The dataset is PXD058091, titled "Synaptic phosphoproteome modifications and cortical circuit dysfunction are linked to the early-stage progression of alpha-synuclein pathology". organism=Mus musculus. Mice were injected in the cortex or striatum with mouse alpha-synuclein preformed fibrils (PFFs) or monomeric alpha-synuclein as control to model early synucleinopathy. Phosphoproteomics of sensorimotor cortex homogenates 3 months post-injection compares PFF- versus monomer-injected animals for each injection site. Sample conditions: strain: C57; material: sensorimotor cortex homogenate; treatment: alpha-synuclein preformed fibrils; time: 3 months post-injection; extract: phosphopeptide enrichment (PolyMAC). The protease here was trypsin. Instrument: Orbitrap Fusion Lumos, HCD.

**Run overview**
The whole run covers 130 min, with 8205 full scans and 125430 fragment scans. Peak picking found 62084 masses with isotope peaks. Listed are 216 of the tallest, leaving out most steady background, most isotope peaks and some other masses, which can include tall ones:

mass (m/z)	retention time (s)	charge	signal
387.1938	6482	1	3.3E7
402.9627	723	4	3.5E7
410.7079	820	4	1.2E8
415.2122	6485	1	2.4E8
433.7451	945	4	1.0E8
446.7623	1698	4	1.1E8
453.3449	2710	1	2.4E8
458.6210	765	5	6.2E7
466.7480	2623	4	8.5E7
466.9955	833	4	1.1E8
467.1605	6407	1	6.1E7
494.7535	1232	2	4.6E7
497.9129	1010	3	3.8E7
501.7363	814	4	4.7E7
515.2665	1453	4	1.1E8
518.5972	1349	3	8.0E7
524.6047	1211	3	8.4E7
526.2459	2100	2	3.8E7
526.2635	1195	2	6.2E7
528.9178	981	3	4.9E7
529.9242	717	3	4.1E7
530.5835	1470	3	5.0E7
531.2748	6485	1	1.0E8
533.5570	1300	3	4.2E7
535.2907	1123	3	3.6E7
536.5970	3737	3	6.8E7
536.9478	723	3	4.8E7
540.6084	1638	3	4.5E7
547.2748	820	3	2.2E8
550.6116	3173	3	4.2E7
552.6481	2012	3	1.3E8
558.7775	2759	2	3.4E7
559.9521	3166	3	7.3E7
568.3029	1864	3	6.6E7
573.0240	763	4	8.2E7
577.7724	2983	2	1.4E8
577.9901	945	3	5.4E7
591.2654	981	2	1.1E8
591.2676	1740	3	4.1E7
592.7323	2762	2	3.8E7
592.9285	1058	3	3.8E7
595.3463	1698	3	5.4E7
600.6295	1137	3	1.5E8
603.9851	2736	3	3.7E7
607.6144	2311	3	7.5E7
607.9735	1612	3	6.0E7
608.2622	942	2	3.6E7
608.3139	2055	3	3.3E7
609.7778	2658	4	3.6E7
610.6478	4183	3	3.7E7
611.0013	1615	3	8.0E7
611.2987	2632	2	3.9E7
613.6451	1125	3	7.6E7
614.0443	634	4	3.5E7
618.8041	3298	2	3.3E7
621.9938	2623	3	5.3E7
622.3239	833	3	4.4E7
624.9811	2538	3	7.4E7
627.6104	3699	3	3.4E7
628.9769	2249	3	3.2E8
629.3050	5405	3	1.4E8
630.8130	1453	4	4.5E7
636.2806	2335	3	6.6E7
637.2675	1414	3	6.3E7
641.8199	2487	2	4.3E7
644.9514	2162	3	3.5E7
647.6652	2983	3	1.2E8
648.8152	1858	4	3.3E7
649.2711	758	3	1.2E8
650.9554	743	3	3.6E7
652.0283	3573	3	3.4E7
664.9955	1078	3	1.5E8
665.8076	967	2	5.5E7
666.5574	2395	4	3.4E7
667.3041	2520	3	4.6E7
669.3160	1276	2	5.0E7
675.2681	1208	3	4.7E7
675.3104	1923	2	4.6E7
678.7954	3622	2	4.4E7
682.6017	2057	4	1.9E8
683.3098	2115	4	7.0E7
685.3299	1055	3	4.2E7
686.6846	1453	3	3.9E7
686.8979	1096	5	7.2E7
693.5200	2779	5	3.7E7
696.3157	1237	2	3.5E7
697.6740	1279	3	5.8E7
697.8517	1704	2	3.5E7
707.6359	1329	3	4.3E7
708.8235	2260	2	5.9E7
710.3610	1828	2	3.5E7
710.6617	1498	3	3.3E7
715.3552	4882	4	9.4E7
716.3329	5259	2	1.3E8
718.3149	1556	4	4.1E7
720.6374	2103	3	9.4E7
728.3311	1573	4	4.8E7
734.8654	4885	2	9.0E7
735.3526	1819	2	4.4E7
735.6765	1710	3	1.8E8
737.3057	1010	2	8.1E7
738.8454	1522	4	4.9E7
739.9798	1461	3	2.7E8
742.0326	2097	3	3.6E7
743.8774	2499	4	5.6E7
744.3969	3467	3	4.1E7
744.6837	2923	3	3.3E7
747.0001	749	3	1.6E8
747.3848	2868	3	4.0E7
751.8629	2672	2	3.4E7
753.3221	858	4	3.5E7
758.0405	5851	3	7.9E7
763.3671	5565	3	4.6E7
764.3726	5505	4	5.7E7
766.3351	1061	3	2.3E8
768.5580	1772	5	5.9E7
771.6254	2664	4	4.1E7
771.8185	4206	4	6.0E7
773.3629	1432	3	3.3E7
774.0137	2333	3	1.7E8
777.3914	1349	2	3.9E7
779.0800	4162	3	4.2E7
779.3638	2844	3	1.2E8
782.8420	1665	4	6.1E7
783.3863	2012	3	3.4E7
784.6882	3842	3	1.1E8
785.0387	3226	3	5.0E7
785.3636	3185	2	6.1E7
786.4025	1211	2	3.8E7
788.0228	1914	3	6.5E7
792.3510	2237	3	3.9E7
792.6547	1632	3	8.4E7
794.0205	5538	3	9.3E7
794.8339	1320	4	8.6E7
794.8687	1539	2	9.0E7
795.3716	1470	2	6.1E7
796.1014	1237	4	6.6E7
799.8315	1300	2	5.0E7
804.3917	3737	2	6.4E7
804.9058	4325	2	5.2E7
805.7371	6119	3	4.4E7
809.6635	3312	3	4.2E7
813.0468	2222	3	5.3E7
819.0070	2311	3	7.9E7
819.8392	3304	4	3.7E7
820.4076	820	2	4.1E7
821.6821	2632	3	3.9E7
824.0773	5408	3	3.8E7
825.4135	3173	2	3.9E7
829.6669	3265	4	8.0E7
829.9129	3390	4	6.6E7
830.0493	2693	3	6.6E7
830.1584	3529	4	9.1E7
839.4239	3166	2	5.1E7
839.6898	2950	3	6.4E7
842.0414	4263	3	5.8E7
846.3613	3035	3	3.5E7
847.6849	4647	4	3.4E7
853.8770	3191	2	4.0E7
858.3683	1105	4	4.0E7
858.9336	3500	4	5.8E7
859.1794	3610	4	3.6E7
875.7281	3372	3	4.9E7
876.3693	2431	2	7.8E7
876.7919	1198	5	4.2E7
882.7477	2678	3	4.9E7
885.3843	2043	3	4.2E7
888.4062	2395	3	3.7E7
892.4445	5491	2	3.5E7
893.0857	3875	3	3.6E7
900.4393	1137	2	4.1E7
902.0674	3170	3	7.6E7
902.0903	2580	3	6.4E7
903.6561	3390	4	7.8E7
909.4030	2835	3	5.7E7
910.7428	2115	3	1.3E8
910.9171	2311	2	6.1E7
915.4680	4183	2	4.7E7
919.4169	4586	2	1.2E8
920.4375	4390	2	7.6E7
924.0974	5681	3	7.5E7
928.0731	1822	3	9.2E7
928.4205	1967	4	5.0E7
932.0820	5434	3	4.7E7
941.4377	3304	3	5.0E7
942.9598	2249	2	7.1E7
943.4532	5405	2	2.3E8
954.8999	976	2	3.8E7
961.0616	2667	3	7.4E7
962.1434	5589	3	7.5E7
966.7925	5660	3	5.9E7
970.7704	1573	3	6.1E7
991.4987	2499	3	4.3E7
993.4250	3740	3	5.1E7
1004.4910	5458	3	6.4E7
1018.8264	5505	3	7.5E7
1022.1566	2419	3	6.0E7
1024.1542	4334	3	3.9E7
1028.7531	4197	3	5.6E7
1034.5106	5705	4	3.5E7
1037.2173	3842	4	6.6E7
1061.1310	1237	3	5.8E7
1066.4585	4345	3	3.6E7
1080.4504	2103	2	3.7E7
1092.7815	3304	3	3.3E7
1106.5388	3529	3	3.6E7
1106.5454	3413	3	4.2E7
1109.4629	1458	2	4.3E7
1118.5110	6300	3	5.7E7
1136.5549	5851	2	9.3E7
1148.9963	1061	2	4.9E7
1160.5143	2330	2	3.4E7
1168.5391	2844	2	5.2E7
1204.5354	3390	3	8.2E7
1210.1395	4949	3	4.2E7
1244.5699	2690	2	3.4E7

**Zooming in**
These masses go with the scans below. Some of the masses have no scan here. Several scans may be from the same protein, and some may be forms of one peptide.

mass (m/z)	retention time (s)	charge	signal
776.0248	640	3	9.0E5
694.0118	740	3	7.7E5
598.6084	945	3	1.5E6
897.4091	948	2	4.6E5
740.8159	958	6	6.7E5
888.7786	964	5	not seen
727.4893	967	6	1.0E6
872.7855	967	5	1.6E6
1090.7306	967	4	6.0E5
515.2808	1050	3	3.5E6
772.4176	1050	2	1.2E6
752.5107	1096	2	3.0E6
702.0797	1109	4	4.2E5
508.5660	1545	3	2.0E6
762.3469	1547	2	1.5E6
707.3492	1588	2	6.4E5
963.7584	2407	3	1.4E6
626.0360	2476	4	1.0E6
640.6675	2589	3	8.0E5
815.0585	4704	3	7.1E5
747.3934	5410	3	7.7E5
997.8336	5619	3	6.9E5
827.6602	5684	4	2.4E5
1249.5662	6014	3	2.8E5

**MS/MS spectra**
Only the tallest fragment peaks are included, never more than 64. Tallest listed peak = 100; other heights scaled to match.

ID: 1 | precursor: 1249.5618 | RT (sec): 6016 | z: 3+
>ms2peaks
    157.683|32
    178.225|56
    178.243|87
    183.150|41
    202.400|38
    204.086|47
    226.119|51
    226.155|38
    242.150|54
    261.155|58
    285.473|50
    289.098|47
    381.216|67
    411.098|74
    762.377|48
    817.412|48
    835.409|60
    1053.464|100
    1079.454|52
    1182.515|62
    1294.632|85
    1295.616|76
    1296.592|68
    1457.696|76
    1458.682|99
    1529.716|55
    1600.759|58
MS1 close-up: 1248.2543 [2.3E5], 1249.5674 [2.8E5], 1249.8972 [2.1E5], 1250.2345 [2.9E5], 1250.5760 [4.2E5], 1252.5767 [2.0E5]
Call: SPLTIC[Carbamidomethyl]YPEYAGSNTYEEAAAYIQ[Deamidated]C[Carbamidomethyl]QFEDLNK, leaning
Fragment annotation: 1053.46 (y8); 1458.68 (y11); 1295.62 (b11); 381.22 (b4-H2O); 1182.52 (y9); 835.41 (b7); 1600.76 (y13); 261.16 (y2); 1529.72 (y12); 817.41 (b7-H2O)

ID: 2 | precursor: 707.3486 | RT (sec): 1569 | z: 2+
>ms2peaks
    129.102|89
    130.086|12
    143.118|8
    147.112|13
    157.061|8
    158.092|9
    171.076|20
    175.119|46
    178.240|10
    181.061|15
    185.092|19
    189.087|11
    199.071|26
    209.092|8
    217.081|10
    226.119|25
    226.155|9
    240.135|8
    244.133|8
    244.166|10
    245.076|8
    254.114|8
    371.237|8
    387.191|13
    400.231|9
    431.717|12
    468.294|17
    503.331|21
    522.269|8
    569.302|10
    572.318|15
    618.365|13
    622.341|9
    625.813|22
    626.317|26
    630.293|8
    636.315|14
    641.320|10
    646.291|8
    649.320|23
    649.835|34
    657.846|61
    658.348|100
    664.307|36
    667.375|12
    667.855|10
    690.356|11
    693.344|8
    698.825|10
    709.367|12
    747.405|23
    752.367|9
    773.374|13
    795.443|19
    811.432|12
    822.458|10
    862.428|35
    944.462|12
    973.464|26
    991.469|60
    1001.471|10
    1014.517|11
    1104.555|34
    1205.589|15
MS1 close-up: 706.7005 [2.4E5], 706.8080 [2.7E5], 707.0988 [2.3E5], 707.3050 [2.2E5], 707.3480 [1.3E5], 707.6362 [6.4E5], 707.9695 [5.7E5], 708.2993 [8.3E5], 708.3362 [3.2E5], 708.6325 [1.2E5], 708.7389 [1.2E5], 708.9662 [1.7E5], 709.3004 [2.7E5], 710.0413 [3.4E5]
Call: unidentified

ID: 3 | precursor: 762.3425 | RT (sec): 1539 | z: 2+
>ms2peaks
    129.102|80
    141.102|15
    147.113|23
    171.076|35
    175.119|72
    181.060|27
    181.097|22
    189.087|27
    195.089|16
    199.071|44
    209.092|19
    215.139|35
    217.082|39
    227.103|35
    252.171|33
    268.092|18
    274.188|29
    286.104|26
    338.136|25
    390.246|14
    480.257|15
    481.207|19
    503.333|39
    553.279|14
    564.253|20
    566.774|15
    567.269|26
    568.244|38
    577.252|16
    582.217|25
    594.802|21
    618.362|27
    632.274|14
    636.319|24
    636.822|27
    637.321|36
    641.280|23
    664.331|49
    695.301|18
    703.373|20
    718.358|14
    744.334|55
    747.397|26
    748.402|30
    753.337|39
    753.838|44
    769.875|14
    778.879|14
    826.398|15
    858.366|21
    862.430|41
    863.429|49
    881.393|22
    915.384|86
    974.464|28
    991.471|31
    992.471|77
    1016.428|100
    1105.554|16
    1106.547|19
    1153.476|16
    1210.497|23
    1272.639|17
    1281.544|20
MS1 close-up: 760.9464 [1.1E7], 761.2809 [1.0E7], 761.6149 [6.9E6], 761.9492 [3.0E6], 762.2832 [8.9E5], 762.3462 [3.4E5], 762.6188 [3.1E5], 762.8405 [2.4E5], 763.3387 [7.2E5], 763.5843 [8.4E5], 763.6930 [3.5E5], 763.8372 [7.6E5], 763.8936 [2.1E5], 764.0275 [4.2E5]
Call: ELAGHTGYLSC[Carbamidomethyl]C[Carbamidomethyl]R, confident
Fragment annotation: 1016.43 (y8); 915.38 (y7); 175.12 (y1); 753.84 (precursor-NH3^2+); 753.34 (precursor-H2O^2+); 568.24 (y9-H2O^2+); 215.14 (a2); 582.22 (y4); 1210.50 (y10); 641.28 (y11^2+); 858.37 (y6); 1281.54 (y11); 695.30 (y5); 577.25 (y9^2+); 1153.48 (y9); 632.27 (y11-H2O^2+)

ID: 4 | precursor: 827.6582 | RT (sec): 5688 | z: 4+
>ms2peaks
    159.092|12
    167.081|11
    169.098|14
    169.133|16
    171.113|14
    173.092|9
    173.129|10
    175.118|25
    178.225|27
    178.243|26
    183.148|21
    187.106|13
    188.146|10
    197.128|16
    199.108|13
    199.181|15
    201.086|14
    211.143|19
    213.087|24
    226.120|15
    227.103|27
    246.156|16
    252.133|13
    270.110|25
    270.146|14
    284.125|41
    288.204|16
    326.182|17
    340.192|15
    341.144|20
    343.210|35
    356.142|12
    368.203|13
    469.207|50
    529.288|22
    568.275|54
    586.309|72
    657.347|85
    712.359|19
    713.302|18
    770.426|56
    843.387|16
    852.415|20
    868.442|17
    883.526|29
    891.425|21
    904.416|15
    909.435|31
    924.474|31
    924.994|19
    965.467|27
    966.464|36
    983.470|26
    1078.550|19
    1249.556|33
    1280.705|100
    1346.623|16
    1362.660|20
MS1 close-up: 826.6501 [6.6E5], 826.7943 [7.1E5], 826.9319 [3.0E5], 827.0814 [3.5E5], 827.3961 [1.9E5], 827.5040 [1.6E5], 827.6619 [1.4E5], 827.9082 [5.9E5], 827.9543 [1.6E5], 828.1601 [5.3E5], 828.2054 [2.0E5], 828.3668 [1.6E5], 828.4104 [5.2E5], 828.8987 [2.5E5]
Call: T[Phospho]LDGEAGSPVGPDALPADGQVPATQLLAGWPAR, tentative; alternatively TLDGEAGS[Phospho]PVGPDALPADGQVPATQLLAGWPAR, tentative
The fragments leave the site open.
Fragment annotation, assuming the first: 1280.71 (y12); 657.35 (y6); 586.31 (y5); 770.43 (y7); 568.28 (PADGQV internal); 469.21 (PADGQ internal); 284.13 (PDA internal); 966.46 (b11-H3PO4); 343.21 (y3); 1249.56 (b14-H3PO4); 909.44 (b10-H3PO4); 883.53 (y8); 270.11 (GPD internal); 175.12 (y1); 213.09 (PD internal); 529.29 (y4); 183.15 (LP-CO internal); 341.14 (GPDA internal); 1362.66 (b15-H3PO4); 211.14 (LP internal); 713.30 (b8-H3PO4); 326.18 (y3-NH3); 246.16 (y2); 197.13 (b2-H3PO4); 169.10 (PA internal); 201.09 (EA internal); 270.15 (PAT internal); 252.13 (PAT-H2O internal); 159.09 (imm(W)); 173.09 (AT internal)

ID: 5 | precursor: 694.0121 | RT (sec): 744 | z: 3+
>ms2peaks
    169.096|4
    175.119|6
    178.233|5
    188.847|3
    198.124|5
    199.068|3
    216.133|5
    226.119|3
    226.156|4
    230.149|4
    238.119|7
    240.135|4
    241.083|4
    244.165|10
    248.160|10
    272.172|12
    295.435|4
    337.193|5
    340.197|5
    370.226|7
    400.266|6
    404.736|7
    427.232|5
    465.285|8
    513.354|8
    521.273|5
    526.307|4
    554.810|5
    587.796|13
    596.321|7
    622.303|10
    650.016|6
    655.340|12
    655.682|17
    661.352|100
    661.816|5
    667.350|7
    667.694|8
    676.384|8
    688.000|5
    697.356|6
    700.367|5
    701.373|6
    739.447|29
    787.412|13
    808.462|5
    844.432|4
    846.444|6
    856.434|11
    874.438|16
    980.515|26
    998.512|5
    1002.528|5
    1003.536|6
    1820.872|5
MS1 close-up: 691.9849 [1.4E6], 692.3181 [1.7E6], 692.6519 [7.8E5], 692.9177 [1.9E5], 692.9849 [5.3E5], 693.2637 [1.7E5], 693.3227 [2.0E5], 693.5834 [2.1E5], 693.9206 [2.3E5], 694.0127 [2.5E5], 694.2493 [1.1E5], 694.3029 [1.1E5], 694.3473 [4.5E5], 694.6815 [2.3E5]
Call: LRQQSSSSKGDS[Phospho]PELKPR, confident
Fragment annotation: 661.35 (precursor-H3PO4^3+); 739.45 (y6); 980.52 (y9-H3PO4); 874.44 (b8); 587.80 (b11^2+); 787.41 (b7); 272.17 (y2); 856.43 (b8-H2O); 622.30 (b12-H3PO4^2+); 513.35 (y4); 596.32 (b5-NH3); 370.23 (y6^2+); 404.74 (y7-H3PO4^2+); 846.44 (a8); 175.12 (y1); 1003.54 (b9 13C); 400.27 (y3); 688.00 (precursor-H2O^3+); 1002.53 (b9); 521.27 (b10-H2O^2+); 700.37 (b6); 808.46 (y7-H3PO4); 198.12 (SK-H2O internal); 554.81 (y10-H3PO4^2+); 216.13 (SK internal); 526.31 (b4); 226.16 (KP internal)

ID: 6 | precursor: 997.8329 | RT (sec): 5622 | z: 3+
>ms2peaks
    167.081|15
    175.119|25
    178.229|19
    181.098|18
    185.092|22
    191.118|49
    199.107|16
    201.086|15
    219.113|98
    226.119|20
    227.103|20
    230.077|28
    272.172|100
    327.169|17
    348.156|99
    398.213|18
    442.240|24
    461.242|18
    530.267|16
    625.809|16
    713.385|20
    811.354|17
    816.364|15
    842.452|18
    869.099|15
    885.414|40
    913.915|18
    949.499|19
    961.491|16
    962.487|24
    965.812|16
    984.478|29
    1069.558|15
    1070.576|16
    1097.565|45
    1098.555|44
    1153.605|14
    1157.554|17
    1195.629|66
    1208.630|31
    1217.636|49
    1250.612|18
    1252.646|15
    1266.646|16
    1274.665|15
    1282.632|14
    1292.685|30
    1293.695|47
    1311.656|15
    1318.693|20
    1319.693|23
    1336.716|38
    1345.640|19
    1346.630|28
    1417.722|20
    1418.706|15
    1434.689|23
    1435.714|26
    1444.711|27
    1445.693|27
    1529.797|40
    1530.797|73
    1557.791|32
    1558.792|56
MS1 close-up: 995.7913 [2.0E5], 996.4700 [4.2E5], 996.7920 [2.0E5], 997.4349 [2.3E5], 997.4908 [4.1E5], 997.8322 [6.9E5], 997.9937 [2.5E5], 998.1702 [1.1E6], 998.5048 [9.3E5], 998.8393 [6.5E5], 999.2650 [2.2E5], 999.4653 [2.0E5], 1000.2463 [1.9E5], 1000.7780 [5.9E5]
Call: FAELPEFRPEEVLPSPTLQSLATS[Phospho]PR, leaning; alternatively FAELPEFRPEEVLPSPTLQSLAT[Phospho]SPR, doubtful; alternatively FAELPEFRPEEVLPSPTLQS[Phospho]LATSPR, doubtful
The fragments leave the site open.
Fragment annotation, assuming the first: 272.17 (y2); 348.16 (b3); 219.11 (b2); 1530.80 (a13 13C); 1558.79 (b13 13C); 191.12 (a2); 1217.64 (b22-H2O^2+); 1529.80 (a13); 1336.72 (y13-H3PO4); 1557.79 (b13); 1444.71 (b12); 175.12 (y1); 442.24 (y4-H3PO4); 1434.69 (y13); 185.09 (PS internal); 227.10 (PE internal); 1345.64 (b11); 181.10 (PT-H2O internal); 1250.61 (y11); 461.24 (b4); 199.11 (PT internal); 625.81 (y11^2+); 961.49 (b17-H2O^2+); 201.09 (AE internal); 167.08 (PS-H2O internal)

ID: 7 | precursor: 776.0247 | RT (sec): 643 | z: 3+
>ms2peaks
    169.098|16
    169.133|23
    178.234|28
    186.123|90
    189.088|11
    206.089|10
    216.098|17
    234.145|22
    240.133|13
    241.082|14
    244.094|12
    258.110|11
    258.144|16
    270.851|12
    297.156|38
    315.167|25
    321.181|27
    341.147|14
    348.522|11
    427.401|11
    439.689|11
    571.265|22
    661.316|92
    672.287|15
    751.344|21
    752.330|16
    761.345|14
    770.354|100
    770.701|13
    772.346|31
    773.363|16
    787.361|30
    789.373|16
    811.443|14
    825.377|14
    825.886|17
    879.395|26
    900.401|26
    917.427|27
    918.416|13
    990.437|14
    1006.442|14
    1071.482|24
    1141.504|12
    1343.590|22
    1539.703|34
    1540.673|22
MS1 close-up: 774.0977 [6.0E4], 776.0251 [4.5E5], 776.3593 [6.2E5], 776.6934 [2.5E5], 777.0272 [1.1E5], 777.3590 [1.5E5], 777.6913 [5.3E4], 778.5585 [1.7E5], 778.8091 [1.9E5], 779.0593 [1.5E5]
Call: GKESQEQPVSDSHQQPNESSK, confident
Fragment annotation: 770.35 (y14^2+); 661.32 (y6); 186.12 (b2); 297.16 (b3-H2O); 1539.70 (y14); 772.35 (y7-NH3); 787.36 (b7); 917.43 (y8); 321.18 (y3); 900.40 (y8-NH3); 315.17 (b3); 571.27 (y10^2+); 1343.59 (y12); 234.15 (y2); 216.10 (SQ internal); 825.89 (y15-H2O^2+ 13C); 789.37 (y7); 258.14 (KE internal); 169.10 (b2-NH3); 672.29 (y12^2+); 825.38 (y15-H2O^2+); 1006.44 (y18^2+); 761.35 (y14-H2O^2+); 341.15 (PNE internal); 240.13 (KE-H2O internal); 1141.50 (y10); 244.09 (NE internal); 258.11 (QE internal)

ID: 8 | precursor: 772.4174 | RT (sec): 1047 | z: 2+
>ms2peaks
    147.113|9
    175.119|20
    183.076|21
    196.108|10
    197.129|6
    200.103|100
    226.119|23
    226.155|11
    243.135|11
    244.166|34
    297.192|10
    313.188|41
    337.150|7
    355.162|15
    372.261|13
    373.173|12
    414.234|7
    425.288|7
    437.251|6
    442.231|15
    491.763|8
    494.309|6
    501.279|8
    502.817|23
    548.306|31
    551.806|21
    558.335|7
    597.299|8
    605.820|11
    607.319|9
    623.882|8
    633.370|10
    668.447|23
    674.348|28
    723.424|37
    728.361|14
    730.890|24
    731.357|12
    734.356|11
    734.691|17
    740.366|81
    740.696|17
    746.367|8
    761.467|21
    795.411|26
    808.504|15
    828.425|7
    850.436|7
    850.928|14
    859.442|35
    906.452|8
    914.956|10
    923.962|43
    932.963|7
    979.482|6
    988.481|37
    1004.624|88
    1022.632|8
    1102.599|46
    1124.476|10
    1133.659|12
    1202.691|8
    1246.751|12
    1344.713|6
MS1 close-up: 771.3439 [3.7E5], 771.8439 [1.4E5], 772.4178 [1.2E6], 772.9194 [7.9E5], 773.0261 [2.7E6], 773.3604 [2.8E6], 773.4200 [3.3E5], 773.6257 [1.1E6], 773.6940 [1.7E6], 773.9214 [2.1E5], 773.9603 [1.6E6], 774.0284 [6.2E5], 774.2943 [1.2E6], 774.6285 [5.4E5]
Call: AQLEPVAS[Phospho]PAKKPK, confident
Fragment annotation: 200.10 (b2); 1004.62 (y10-H3PO4); 1102.60 (y10); 313.19 (b3); 723.42 (precursor-H3PO4^2+); 244.17 (y2); 668.45 (y6); 502.82 (y10-H3PO4^2+); 551.81 (y10^2+); 183.08 (b2-NH3); 808.50 (y8-H3PO4); 442.23 (b4); 372.26 (y3); 1246.75 (y12-H3PO4); 1133.66 (y11-H3PO4); 243.14 (LE internal); 226.16 (y2-H2O); 297.19 (PAK internal); 147.11 (y1); 607.32 (y11-H2O^2+); 1202.69 (b12-H3PO4); 623.88 (y12-H3PO4^2+); 414.23 (a4); 425.29 (PAKK internal); 197.13 (PV internal)

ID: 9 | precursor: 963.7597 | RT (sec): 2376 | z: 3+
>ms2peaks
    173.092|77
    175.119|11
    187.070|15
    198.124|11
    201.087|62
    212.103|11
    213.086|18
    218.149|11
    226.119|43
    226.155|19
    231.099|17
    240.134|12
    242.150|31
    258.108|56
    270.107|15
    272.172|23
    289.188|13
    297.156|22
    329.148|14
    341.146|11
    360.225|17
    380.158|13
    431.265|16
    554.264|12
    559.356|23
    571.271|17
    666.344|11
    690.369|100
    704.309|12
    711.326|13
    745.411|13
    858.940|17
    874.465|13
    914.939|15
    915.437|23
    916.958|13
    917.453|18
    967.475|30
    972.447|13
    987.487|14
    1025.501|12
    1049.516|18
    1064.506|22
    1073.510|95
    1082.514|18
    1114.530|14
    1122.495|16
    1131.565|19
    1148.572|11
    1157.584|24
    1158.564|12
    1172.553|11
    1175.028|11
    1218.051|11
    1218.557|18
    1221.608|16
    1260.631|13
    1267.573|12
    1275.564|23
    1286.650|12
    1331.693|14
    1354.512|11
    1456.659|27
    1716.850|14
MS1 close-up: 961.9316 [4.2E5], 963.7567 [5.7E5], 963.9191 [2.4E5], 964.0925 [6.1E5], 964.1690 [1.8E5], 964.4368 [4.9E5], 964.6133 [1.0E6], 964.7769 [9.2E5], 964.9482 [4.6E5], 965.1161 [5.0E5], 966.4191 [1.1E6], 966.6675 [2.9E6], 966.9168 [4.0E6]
Call: LQDSSDPDTGSEEEVSSRLS[Phospho]PPHSPR, leaning; alternatively LQDSSDPDTGSEEEVSS[Phospho]RLSPPHSPR, doubtful; alternatively LQDSSDPDTGSEEEVS[Phospho]SRLSPPHSPR, doubtful; alternatively LQDSSDPDTGS[Phospho]EEEVSSRLSPPHSPR, doubtful
The fragments leave the site open.
Fragment annotation, assuming the first: 690.37 (y6); 1073.51 (y20-H3PO4^2+); 242.15 (b2); 967.48 (y18-H3PO4^2+); 272.17 (y2); 1275.56 (y24-H3PO4^2+); 917.45 (y17-H3PO4^2+ 13C); 1218.56 (y23-H3PO4^2+ 13C); 1122.50 (y20^2+); 916.96 (y17-H3PO4^2+); 1218.05 (y23-H3PO4^2+); 175.12 (y1)

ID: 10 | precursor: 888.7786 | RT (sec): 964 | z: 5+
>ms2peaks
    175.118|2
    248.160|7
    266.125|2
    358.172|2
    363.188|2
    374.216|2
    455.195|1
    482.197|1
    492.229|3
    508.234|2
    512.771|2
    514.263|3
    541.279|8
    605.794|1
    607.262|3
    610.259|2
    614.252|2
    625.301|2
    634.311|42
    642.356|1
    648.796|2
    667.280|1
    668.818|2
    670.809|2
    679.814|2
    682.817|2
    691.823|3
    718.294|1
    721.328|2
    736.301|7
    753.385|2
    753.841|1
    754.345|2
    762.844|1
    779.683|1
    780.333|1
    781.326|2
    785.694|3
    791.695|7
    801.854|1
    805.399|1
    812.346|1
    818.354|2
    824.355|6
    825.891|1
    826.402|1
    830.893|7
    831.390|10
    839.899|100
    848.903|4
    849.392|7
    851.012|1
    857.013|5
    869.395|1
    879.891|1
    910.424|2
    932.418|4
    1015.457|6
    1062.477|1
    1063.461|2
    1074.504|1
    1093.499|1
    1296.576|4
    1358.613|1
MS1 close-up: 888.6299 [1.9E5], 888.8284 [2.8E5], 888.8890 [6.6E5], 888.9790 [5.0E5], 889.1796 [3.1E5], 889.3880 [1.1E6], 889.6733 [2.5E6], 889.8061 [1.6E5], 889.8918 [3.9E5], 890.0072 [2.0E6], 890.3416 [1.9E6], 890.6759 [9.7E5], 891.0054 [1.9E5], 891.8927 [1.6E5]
Call: HQSEQGNQGQESDSEAEGEDKAAGS[Phospho]KEHIPHTEQQDQEGK, doubtful; alternatively HQSEQGNQGQES[Phospho]DSEAEGEDKAAGSKEHIPHTEQQDQEGK, doubtful; alternatively HQSEQGNQGQESDS[Phospho]EAEGEDKAAGSKEHIPHTEQQDQEGK, doubtful
The fragments leave the site open.
Fragment annotation, assuming the first: 1296.58 (y11); 610.26 (b5); 781.33 (b7); 648.80 (y11^2+); 266.13 (b2); 455.20 (b8^2+); 667.28 (b6); 1062.48 (y9); 482.20 (b4)

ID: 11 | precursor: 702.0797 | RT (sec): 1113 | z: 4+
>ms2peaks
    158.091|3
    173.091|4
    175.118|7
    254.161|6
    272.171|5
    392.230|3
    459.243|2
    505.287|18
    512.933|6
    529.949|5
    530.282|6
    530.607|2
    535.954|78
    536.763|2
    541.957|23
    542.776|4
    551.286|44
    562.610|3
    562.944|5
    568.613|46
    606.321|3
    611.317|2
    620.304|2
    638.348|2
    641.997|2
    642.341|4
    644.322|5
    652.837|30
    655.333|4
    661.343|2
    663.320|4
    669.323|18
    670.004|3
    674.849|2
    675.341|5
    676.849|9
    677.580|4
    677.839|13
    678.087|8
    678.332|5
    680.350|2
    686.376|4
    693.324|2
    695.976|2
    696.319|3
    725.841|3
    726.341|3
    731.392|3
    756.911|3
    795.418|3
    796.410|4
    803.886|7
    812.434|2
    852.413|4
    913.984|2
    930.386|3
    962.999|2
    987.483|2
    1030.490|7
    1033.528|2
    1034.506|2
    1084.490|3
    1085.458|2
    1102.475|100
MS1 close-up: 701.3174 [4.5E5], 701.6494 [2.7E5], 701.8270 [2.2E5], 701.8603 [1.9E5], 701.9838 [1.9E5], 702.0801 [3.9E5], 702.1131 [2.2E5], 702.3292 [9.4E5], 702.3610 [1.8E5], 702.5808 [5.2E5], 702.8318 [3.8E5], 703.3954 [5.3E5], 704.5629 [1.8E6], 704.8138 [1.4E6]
Call: TAAGQEESGRDPRPAT[Phospho]PSGGREETLR, fairly confident
Fragment annotation: 1102.48 (b11); 568.61 (y15^3+); 551.29 (y10^2+); 676.85 (y13-H3PO4^2+); 803.89 (y14^2+); 175.12 (y1); 254.16 (PR internal); 173.09 (b2); 677.58 (precursor-H3PO4^4+); 852.41 (y15^2+); 542.78 (y10-NH3^2+); 726.34 (y13^2+ 13C); 725.84 (y13^2+); 158.09 (y1-NH3); 987.48 (y9-NH3); 1085.46 (b11-NH3); 459.24 (y8^2+)

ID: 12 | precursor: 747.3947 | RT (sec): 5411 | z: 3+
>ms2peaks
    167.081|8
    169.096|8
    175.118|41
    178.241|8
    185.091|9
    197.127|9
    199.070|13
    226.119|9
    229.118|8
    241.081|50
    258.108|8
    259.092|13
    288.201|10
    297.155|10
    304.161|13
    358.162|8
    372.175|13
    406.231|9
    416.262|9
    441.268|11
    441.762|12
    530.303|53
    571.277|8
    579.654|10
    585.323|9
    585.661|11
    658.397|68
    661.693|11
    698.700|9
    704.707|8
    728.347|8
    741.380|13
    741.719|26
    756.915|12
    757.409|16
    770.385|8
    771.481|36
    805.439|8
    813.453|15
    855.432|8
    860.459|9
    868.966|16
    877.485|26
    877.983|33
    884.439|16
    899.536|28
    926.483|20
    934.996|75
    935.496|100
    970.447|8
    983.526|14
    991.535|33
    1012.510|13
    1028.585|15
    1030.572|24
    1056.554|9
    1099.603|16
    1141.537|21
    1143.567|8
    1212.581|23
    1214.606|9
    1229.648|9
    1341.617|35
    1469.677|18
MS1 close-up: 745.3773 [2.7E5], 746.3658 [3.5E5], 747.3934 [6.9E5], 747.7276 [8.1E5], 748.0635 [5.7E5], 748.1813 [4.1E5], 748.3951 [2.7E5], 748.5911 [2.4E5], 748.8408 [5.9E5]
Call: [Acetyl]-SELDQLRQEAEQLKNQIR, confident
Fragment annotation: 935.50 (y15^2+ 13C); 935.00 (y15^2+); 658.40 (y5); 530.30 (y4); 241.08 (b2-H2O); 175.12 (y1); 771.48 (y6); 1341.62 (b11); 877.98 (y14^2+ 13C); 991.54 (y16^2+); 899.54 (y7); 877.49 (y14^2+); 741.72 (precursor-NH3^3+); 1212.58 (b10); 1141.54 (b9); 926.48 (y15-NH3^2+); 1469.68 (b12); 1099.60 (y9); 868.97 (y14-NH3^2+); 884.44 (b7); 813.45 (y13^2+); 1028.59 (y8); 1012.51 (b8); 741.38 (precursor-H2O^3+); 372.18 (b3); 259.09 (b2); 441.76 (y7-NH3^2+); 756.92 (y12^2+); 288.20 (y2); 416.26 (y3); 571.28 (b9^2+); 258.11 (QE internal); 728.35 (b6); 229.12 (LD internal); 358.16 (ELD internal)

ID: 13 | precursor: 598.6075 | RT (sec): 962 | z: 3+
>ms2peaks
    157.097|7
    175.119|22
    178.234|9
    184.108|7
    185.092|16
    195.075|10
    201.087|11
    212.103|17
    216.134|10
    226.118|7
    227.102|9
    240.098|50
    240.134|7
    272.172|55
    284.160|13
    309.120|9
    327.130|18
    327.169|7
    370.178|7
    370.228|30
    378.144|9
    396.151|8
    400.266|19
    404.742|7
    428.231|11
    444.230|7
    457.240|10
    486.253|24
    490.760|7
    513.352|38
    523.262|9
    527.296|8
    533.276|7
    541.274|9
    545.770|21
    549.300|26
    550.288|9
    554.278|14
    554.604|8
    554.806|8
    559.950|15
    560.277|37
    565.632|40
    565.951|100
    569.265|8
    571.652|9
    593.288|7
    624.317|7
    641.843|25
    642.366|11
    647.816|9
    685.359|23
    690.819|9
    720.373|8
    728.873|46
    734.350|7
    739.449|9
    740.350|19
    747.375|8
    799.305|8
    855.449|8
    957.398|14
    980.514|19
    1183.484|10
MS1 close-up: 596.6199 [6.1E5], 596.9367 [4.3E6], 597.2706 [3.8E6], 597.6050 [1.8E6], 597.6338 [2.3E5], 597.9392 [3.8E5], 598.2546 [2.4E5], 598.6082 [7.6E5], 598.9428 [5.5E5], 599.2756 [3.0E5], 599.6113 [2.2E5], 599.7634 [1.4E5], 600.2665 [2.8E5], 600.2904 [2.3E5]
Against scan 5, the neutral mass is about 286.21 Da lighter. The peaks in common include scan 5's y1, y2, y3, y4, y6 and y6^2+. Moved by the same mass: that scan's b4 to 240.10 (b2 here).
Call: [Gln->pyro-Glu]-QQSSSSKGDS[Phospho]PELKPR, confident
Fragment annotation: 565.95 (precursor-H3PO4^3+); 272.17 (y2); 240.10 (b2); 728.87 (y14-H3PO4^2+); 513.35 (y4); 370.23 (y6^2+); 641.84 (y12-H3PO4^2+); 685.36 (y13-H3PO4^2+); 175.12 (y1); 400.27 (y3); 980.51 (y9-H3PO4); 327.13 (b3); 212.10 (a2); 957.40 (b10-H3PO4); 216.13 (SK internal); 1183.48 (b12-H3PO4); 309.12 (b3-H2O); 739.45 (y6); 227.10 (PE internal); 554.81 (y10-H3PO4^2+); 396.15 (b4-H2O); 734.35 (y13^2+); 490.76 (y9-H3PO4^2+); 404.74 (y7-H3PO4^2+)

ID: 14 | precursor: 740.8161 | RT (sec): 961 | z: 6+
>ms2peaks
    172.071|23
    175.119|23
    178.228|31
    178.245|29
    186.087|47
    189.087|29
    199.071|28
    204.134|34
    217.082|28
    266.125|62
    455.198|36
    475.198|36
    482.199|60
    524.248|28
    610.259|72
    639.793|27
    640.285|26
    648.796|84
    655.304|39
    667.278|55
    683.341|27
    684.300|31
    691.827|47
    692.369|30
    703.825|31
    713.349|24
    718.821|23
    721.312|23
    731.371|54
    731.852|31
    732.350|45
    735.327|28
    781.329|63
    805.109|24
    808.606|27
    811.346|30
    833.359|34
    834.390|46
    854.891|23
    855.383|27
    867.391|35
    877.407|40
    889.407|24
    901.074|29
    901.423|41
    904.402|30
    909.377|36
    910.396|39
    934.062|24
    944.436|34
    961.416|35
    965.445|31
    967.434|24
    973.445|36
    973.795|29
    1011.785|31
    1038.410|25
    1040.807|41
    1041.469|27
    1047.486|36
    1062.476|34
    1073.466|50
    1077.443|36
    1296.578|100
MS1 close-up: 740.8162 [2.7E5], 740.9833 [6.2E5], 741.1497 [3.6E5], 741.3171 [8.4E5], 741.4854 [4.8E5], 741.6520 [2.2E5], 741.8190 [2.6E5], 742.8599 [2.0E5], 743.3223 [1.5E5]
Call: HQSEQGNQGQESDSEAEGEDKAAGS[Phospho]KEHIPHTEQQDQEGK, doubtful; alternatively HQSEQGNQGQES[Phospho]DSEAEGEDKAAGSKEHIPHTEQQDQEGK, doubtful; alternatively HQSEQGNQGQESDS[Phospho]EAEGEDKAAGSKEHIPHTEQQDQEGK, doubtful
The fragments leave the site open.
Fragment annotation, assuming the first: 1296.58 (y11); 648.80 (y11^2+); 610.26 (b5); 781.33 (b7); 266.13 (b2); 482.20 (b4); 667.28 (b6); 475.20 (b9-NH3^2+); 455.20 (b8^2+); 1077.44 (b10-NH3); 909.38 (b8); 961.42 (y8); 204.13 (y2); 1062.48 (y9); 965.45 (y17-H3PO4^2+); 639.79 (y11-H2O^2+); 640.29 (y11-NH3^2+)

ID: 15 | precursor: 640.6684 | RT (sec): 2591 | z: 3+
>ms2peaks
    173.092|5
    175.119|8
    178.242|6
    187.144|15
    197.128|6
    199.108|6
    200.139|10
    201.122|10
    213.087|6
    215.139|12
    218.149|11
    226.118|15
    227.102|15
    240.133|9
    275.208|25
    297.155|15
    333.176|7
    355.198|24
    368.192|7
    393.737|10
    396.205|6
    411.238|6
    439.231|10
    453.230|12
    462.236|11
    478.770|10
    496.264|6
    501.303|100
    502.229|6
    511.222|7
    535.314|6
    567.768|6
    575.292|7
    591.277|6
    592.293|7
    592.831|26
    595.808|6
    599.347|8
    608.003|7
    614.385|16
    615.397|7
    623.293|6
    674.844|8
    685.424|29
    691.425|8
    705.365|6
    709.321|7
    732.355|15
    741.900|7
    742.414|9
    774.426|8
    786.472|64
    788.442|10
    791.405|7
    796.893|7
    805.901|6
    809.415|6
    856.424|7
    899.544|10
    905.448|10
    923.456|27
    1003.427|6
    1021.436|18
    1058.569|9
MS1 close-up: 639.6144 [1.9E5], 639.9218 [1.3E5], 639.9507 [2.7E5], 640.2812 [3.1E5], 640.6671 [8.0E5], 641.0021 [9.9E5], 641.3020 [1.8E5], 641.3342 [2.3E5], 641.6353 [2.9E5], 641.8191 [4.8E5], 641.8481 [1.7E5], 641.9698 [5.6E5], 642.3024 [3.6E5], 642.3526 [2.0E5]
Call: LTHSLSTS[Phospho]NITAIPEKK, doubtful; alternatively LTHSLS[Phospho]TSNITAIPEKK, doubtful; alternatively LTHSLST[Phospho]SNITAIPEKK, doubtful
The fragments leave the site open.
Fragment annotation, assuming the first: 501.30 (y4); 786.47 (y7); 685.42 (y6); 923.46 (b9-H3PO4); 275.21 (y2); 355.20 (PEK internal); 1021.44 (b9); 614.39 (y5); 227.10 (PE internal); 187.14 (a2); 215.14 (b2); 462.24 (b9-H3PO4^2+); 393.74 (y7^2+); 201.12 (SL internal); 439.23 (b4); 511.22 (b9^2+); 608.00 (precursor-H3PO4^3+); 1003.43 (b9-H2O); 809.42 (b8-H3PO4); 197.13 (b2-H2O); 199.11 (PE-CO internal); 567.77 (b10^2+); 411.24 (a4); 173.09 (TA internal)

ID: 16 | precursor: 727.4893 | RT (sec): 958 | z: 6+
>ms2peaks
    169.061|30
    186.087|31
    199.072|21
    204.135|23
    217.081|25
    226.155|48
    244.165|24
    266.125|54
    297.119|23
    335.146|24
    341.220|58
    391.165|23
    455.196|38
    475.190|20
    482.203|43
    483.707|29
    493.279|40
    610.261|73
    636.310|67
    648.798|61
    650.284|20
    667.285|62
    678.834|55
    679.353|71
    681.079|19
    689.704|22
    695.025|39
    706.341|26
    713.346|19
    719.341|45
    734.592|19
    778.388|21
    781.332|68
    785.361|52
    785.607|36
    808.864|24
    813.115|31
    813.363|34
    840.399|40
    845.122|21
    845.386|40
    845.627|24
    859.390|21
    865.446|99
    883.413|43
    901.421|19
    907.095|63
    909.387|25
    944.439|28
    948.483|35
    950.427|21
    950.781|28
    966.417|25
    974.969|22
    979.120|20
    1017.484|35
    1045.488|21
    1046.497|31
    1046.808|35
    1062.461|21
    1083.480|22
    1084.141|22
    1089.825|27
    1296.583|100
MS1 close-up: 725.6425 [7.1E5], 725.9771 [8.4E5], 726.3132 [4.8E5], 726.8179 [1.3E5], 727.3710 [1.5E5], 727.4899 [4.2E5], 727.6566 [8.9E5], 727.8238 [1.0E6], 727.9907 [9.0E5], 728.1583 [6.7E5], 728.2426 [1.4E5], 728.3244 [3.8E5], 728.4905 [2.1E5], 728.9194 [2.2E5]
Call: HQSEQGNQGQESDSEAEGEDKAAGSKEHIPHTEQQDQEGK, fairly confident
Fragment annotation: 1296.58 (y11); 610.26 (b5); 781.33 (b7); 907.10 (y25^3+); 667.29 (b6); 648.80 (y11^2+); 266.13 (b2); 482.20 (b4); 883.41 (y24^3+); 840.40 (y23^3+); 455.20 (b8^2+); 483.71 (b9^2+); 966.42 (b9); 909.39 (b8); 335.15 (b3-H2O); 204.14 (y2); 297.12 (b5-NH3^2+); 391.17 (b7^2+); 778.39 (y21^3+); 1045.49 (y19^2+); 1062.46 (y9); 475.19 (b9-NH3^2+); 979.12 (y27^3+)

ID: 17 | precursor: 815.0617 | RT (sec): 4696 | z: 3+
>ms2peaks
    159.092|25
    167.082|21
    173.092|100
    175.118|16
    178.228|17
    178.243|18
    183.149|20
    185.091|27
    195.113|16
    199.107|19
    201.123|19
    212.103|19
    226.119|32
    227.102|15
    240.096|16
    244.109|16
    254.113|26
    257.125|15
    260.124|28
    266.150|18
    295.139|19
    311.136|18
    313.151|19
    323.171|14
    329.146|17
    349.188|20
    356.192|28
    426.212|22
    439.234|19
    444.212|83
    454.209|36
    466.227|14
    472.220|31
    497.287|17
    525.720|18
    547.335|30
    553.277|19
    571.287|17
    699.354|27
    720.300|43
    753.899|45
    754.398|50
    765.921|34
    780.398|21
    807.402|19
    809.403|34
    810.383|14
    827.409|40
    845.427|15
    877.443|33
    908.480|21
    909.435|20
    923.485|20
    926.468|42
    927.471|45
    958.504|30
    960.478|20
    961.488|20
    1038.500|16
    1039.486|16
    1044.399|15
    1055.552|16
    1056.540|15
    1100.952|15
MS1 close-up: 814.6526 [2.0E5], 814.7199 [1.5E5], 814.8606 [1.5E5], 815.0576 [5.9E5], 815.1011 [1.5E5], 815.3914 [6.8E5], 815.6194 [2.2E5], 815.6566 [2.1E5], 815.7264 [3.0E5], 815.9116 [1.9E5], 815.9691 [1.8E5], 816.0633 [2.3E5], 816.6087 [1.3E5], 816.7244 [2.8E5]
Call: EVGWVQQVPNTTT[Phospho]PPATLPSSGP, tentative; alternatively EVGWVQQVPNT[Phospho]TTPPATLPSSGP, doubtful; alternatively EVGWVQQVPNTT[Phospho]TPPATLPSSGP, doubtful
The fragments leave the site open.
Fragment annotation, assuming the first: 173.09 (y2); 444.21 (y5); 927.47 (b8 13C); 926.47 (b8); 827.41 (b7); 454.21 (b4-H2O); 809.40 (b7-H2O); 472.22 (b4); 356.19 (VQQ internal); 260.12 (y3); 699.35 (b6); 159.09 (imm(W)); 908.48 (b8-H2O); 909.44 (b8-NH3); 923.49 (y10); 201.12 (a2); 295.14 (PNT-H2O internal); 439.23 (QVPN internal); 553.28 (b5-H2O); 313.15 (PNT internal); 266.15 (PPA internal); 571.29 (b5); 329.15 (y4-H2O); 810.38 (b7-NH3)

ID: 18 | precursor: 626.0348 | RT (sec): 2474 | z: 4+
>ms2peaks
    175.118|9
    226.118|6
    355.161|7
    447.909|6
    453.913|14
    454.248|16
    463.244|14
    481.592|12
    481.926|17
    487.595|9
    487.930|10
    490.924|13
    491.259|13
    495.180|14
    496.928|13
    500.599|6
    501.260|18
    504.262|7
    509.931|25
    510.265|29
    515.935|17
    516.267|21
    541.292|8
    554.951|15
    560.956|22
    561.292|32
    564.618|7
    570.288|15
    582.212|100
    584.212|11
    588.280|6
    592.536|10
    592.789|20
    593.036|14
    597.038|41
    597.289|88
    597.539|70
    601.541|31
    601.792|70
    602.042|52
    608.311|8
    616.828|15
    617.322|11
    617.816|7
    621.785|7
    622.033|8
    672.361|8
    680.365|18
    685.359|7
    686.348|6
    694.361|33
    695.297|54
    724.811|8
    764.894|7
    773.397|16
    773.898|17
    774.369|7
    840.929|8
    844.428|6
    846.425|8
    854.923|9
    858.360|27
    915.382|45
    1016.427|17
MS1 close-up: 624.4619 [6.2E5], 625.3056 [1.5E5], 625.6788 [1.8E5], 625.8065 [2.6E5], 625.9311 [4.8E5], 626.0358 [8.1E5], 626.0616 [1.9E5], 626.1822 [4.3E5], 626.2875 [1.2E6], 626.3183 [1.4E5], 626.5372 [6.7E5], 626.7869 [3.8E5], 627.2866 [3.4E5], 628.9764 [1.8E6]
Compared with scan 3, this peptide measures about 977.44 Da heavier. Recurring here: scan 3's y1, y4, y5, y6, y7 and y8.
Call: EGNVRVS[Phospho]RELAGHTGYLSC[Carbamidomethyl]C[Carbamidomethyl]R, fairly confident
Fragment annotation: 582.21 (y4); 601.79 (b10-H2O^2+); 695.30 (y5); 915.38 (y7); 694.36 (b13-H3PO4^2+); 601.54 (precursor-H3PO4^4+); 858.36 (y6); 773.90 (b15-H3PO4^2+ 13C); 1016.43 (y8); 773.40 (b15-H3PO4^2+); 495.18 (y3); 175.12 (y1); 854.92 (b16-H3PO4^2+)

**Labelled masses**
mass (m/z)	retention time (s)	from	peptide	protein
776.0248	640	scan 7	GKESQEQPVSDSHQQPNESSK	Sparcl1
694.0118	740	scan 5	LRQQSSSSKGDS[Phospho]PELKPR	Dab2ip
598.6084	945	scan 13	[Gln->pyro-Glu]-QQSSSSKGDS[Phospho]PELKPR	Dab2ip
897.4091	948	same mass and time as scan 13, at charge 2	[Gln->pyro-Glu]-QQSSSSKGDS[Phospho]PELKPR	Dab2ip
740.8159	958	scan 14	HQSEQGNQGQESDSEAEGEDKAAGS[Phospho]KEHIPHTEQQDQEGK (site uncertain)	Sparcl1
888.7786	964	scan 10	HQSEQGNQGQESDSEAEGEDKAAGS[Phospho]KEHIPHTEQQDQEGK (only a guess)	Sparcl1, if the peptide is right
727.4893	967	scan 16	HQSEQGNQGQESDSEAEGEDKAAGSKEHIPHTEQQDQEGK	Sparcl1
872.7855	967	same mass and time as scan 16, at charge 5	HQSEQGNQGQESDSEAEGEDKAAGSKEHIPHTEQQDQEGK	Sparcl1
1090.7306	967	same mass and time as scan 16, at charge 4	HQSEQGNQGQESDSEAEGEDKAAGSKEHIPHTEQQDQEGK	Sparcl1
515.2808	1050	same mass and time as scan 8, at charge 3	AQLEPVAS[Phospho]PAKKPK	Plec
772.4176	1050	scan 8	AQLEPVAS[Phospho]PAKKPK	Plec
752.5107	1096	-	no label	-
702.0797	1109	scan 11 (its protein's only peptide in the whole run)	TAAGQEESGRDPRPAT[Phospho]PSGGREETLR	Cys1 (rests on one peptide)
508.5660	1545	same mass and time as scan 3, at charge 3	ELAGHTGYLSC[Carbamidomethyl]C[Carbamidomethyl]R	Gnb1
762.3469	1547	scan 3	ELAGHTGYLSC[Carbamidomethyl]C[Carbamidomethyl]R	Gnb1
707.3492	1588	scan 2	no label	-
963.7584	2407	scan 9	LQDSSDPDTGSEEEVSSRLS[Phospho]PPHSPR (site uncertain)	Arhgef2
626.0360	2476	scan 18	EGNVRVS[Phospho]RELAGHTGYLSC[Carbamidomethyl]C[Carbamidomethyl]R	Gnb1
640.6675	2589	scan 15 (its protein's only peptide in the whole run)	LTHSLSTS[Phospho]NITAIPEKK (site uncertain)	Mdm4 (rests on one peptide)
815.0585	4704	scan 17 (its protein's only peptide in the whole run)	EVGWVQQVPNTTT[Phospho]PPATLPSSGP (site uncertain)	Cygb (rests on one peptide)
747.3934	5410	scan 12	[Acetyl]-SELDQLRQEAEQLKNQIR	Gnb1
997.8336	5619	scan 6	FAELPEFRPEEVLPSPTLQSLATS[Phospho]PR (site uncertain)	Cic
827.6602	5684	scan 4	T[Phospho]LDGEAGSPVGPDALPADGQVPATQLLAGWPAR (site uncertain)	Dab2ip
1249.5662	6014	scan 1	SPLTIC[Carbamidomethyl]YPEYAGSNTYEEAAAYIQ[Deamidated]C[Carbamidomethyl]QFEDLNK (uncertain)	Gnai1, if the peptide is right

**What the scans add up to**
- Scans 3, 12 and 18: 3 peptides of Guanine nucleotide-binding protein G(I)/G(S)/G(T) subunit beta-1 (Gnb1, P62874). These scans cover residues 2-19 and 130-150 of its 340 residues.
- Scans 4, 5 and 13: 3 peptides of Disabled homolog 2-interacting protein (Dab2ip, Q3UHC7). These scans cover residues 756-788 and 967-984 of its 1189 residues.
- Scans 7, 14 and 16: 2 peptides of SPARC-like protein 1 (Sparcl1, P70663). These scans cover residues 152-172 and 259-298 of its 650 residues. Scan 10 may belong here too.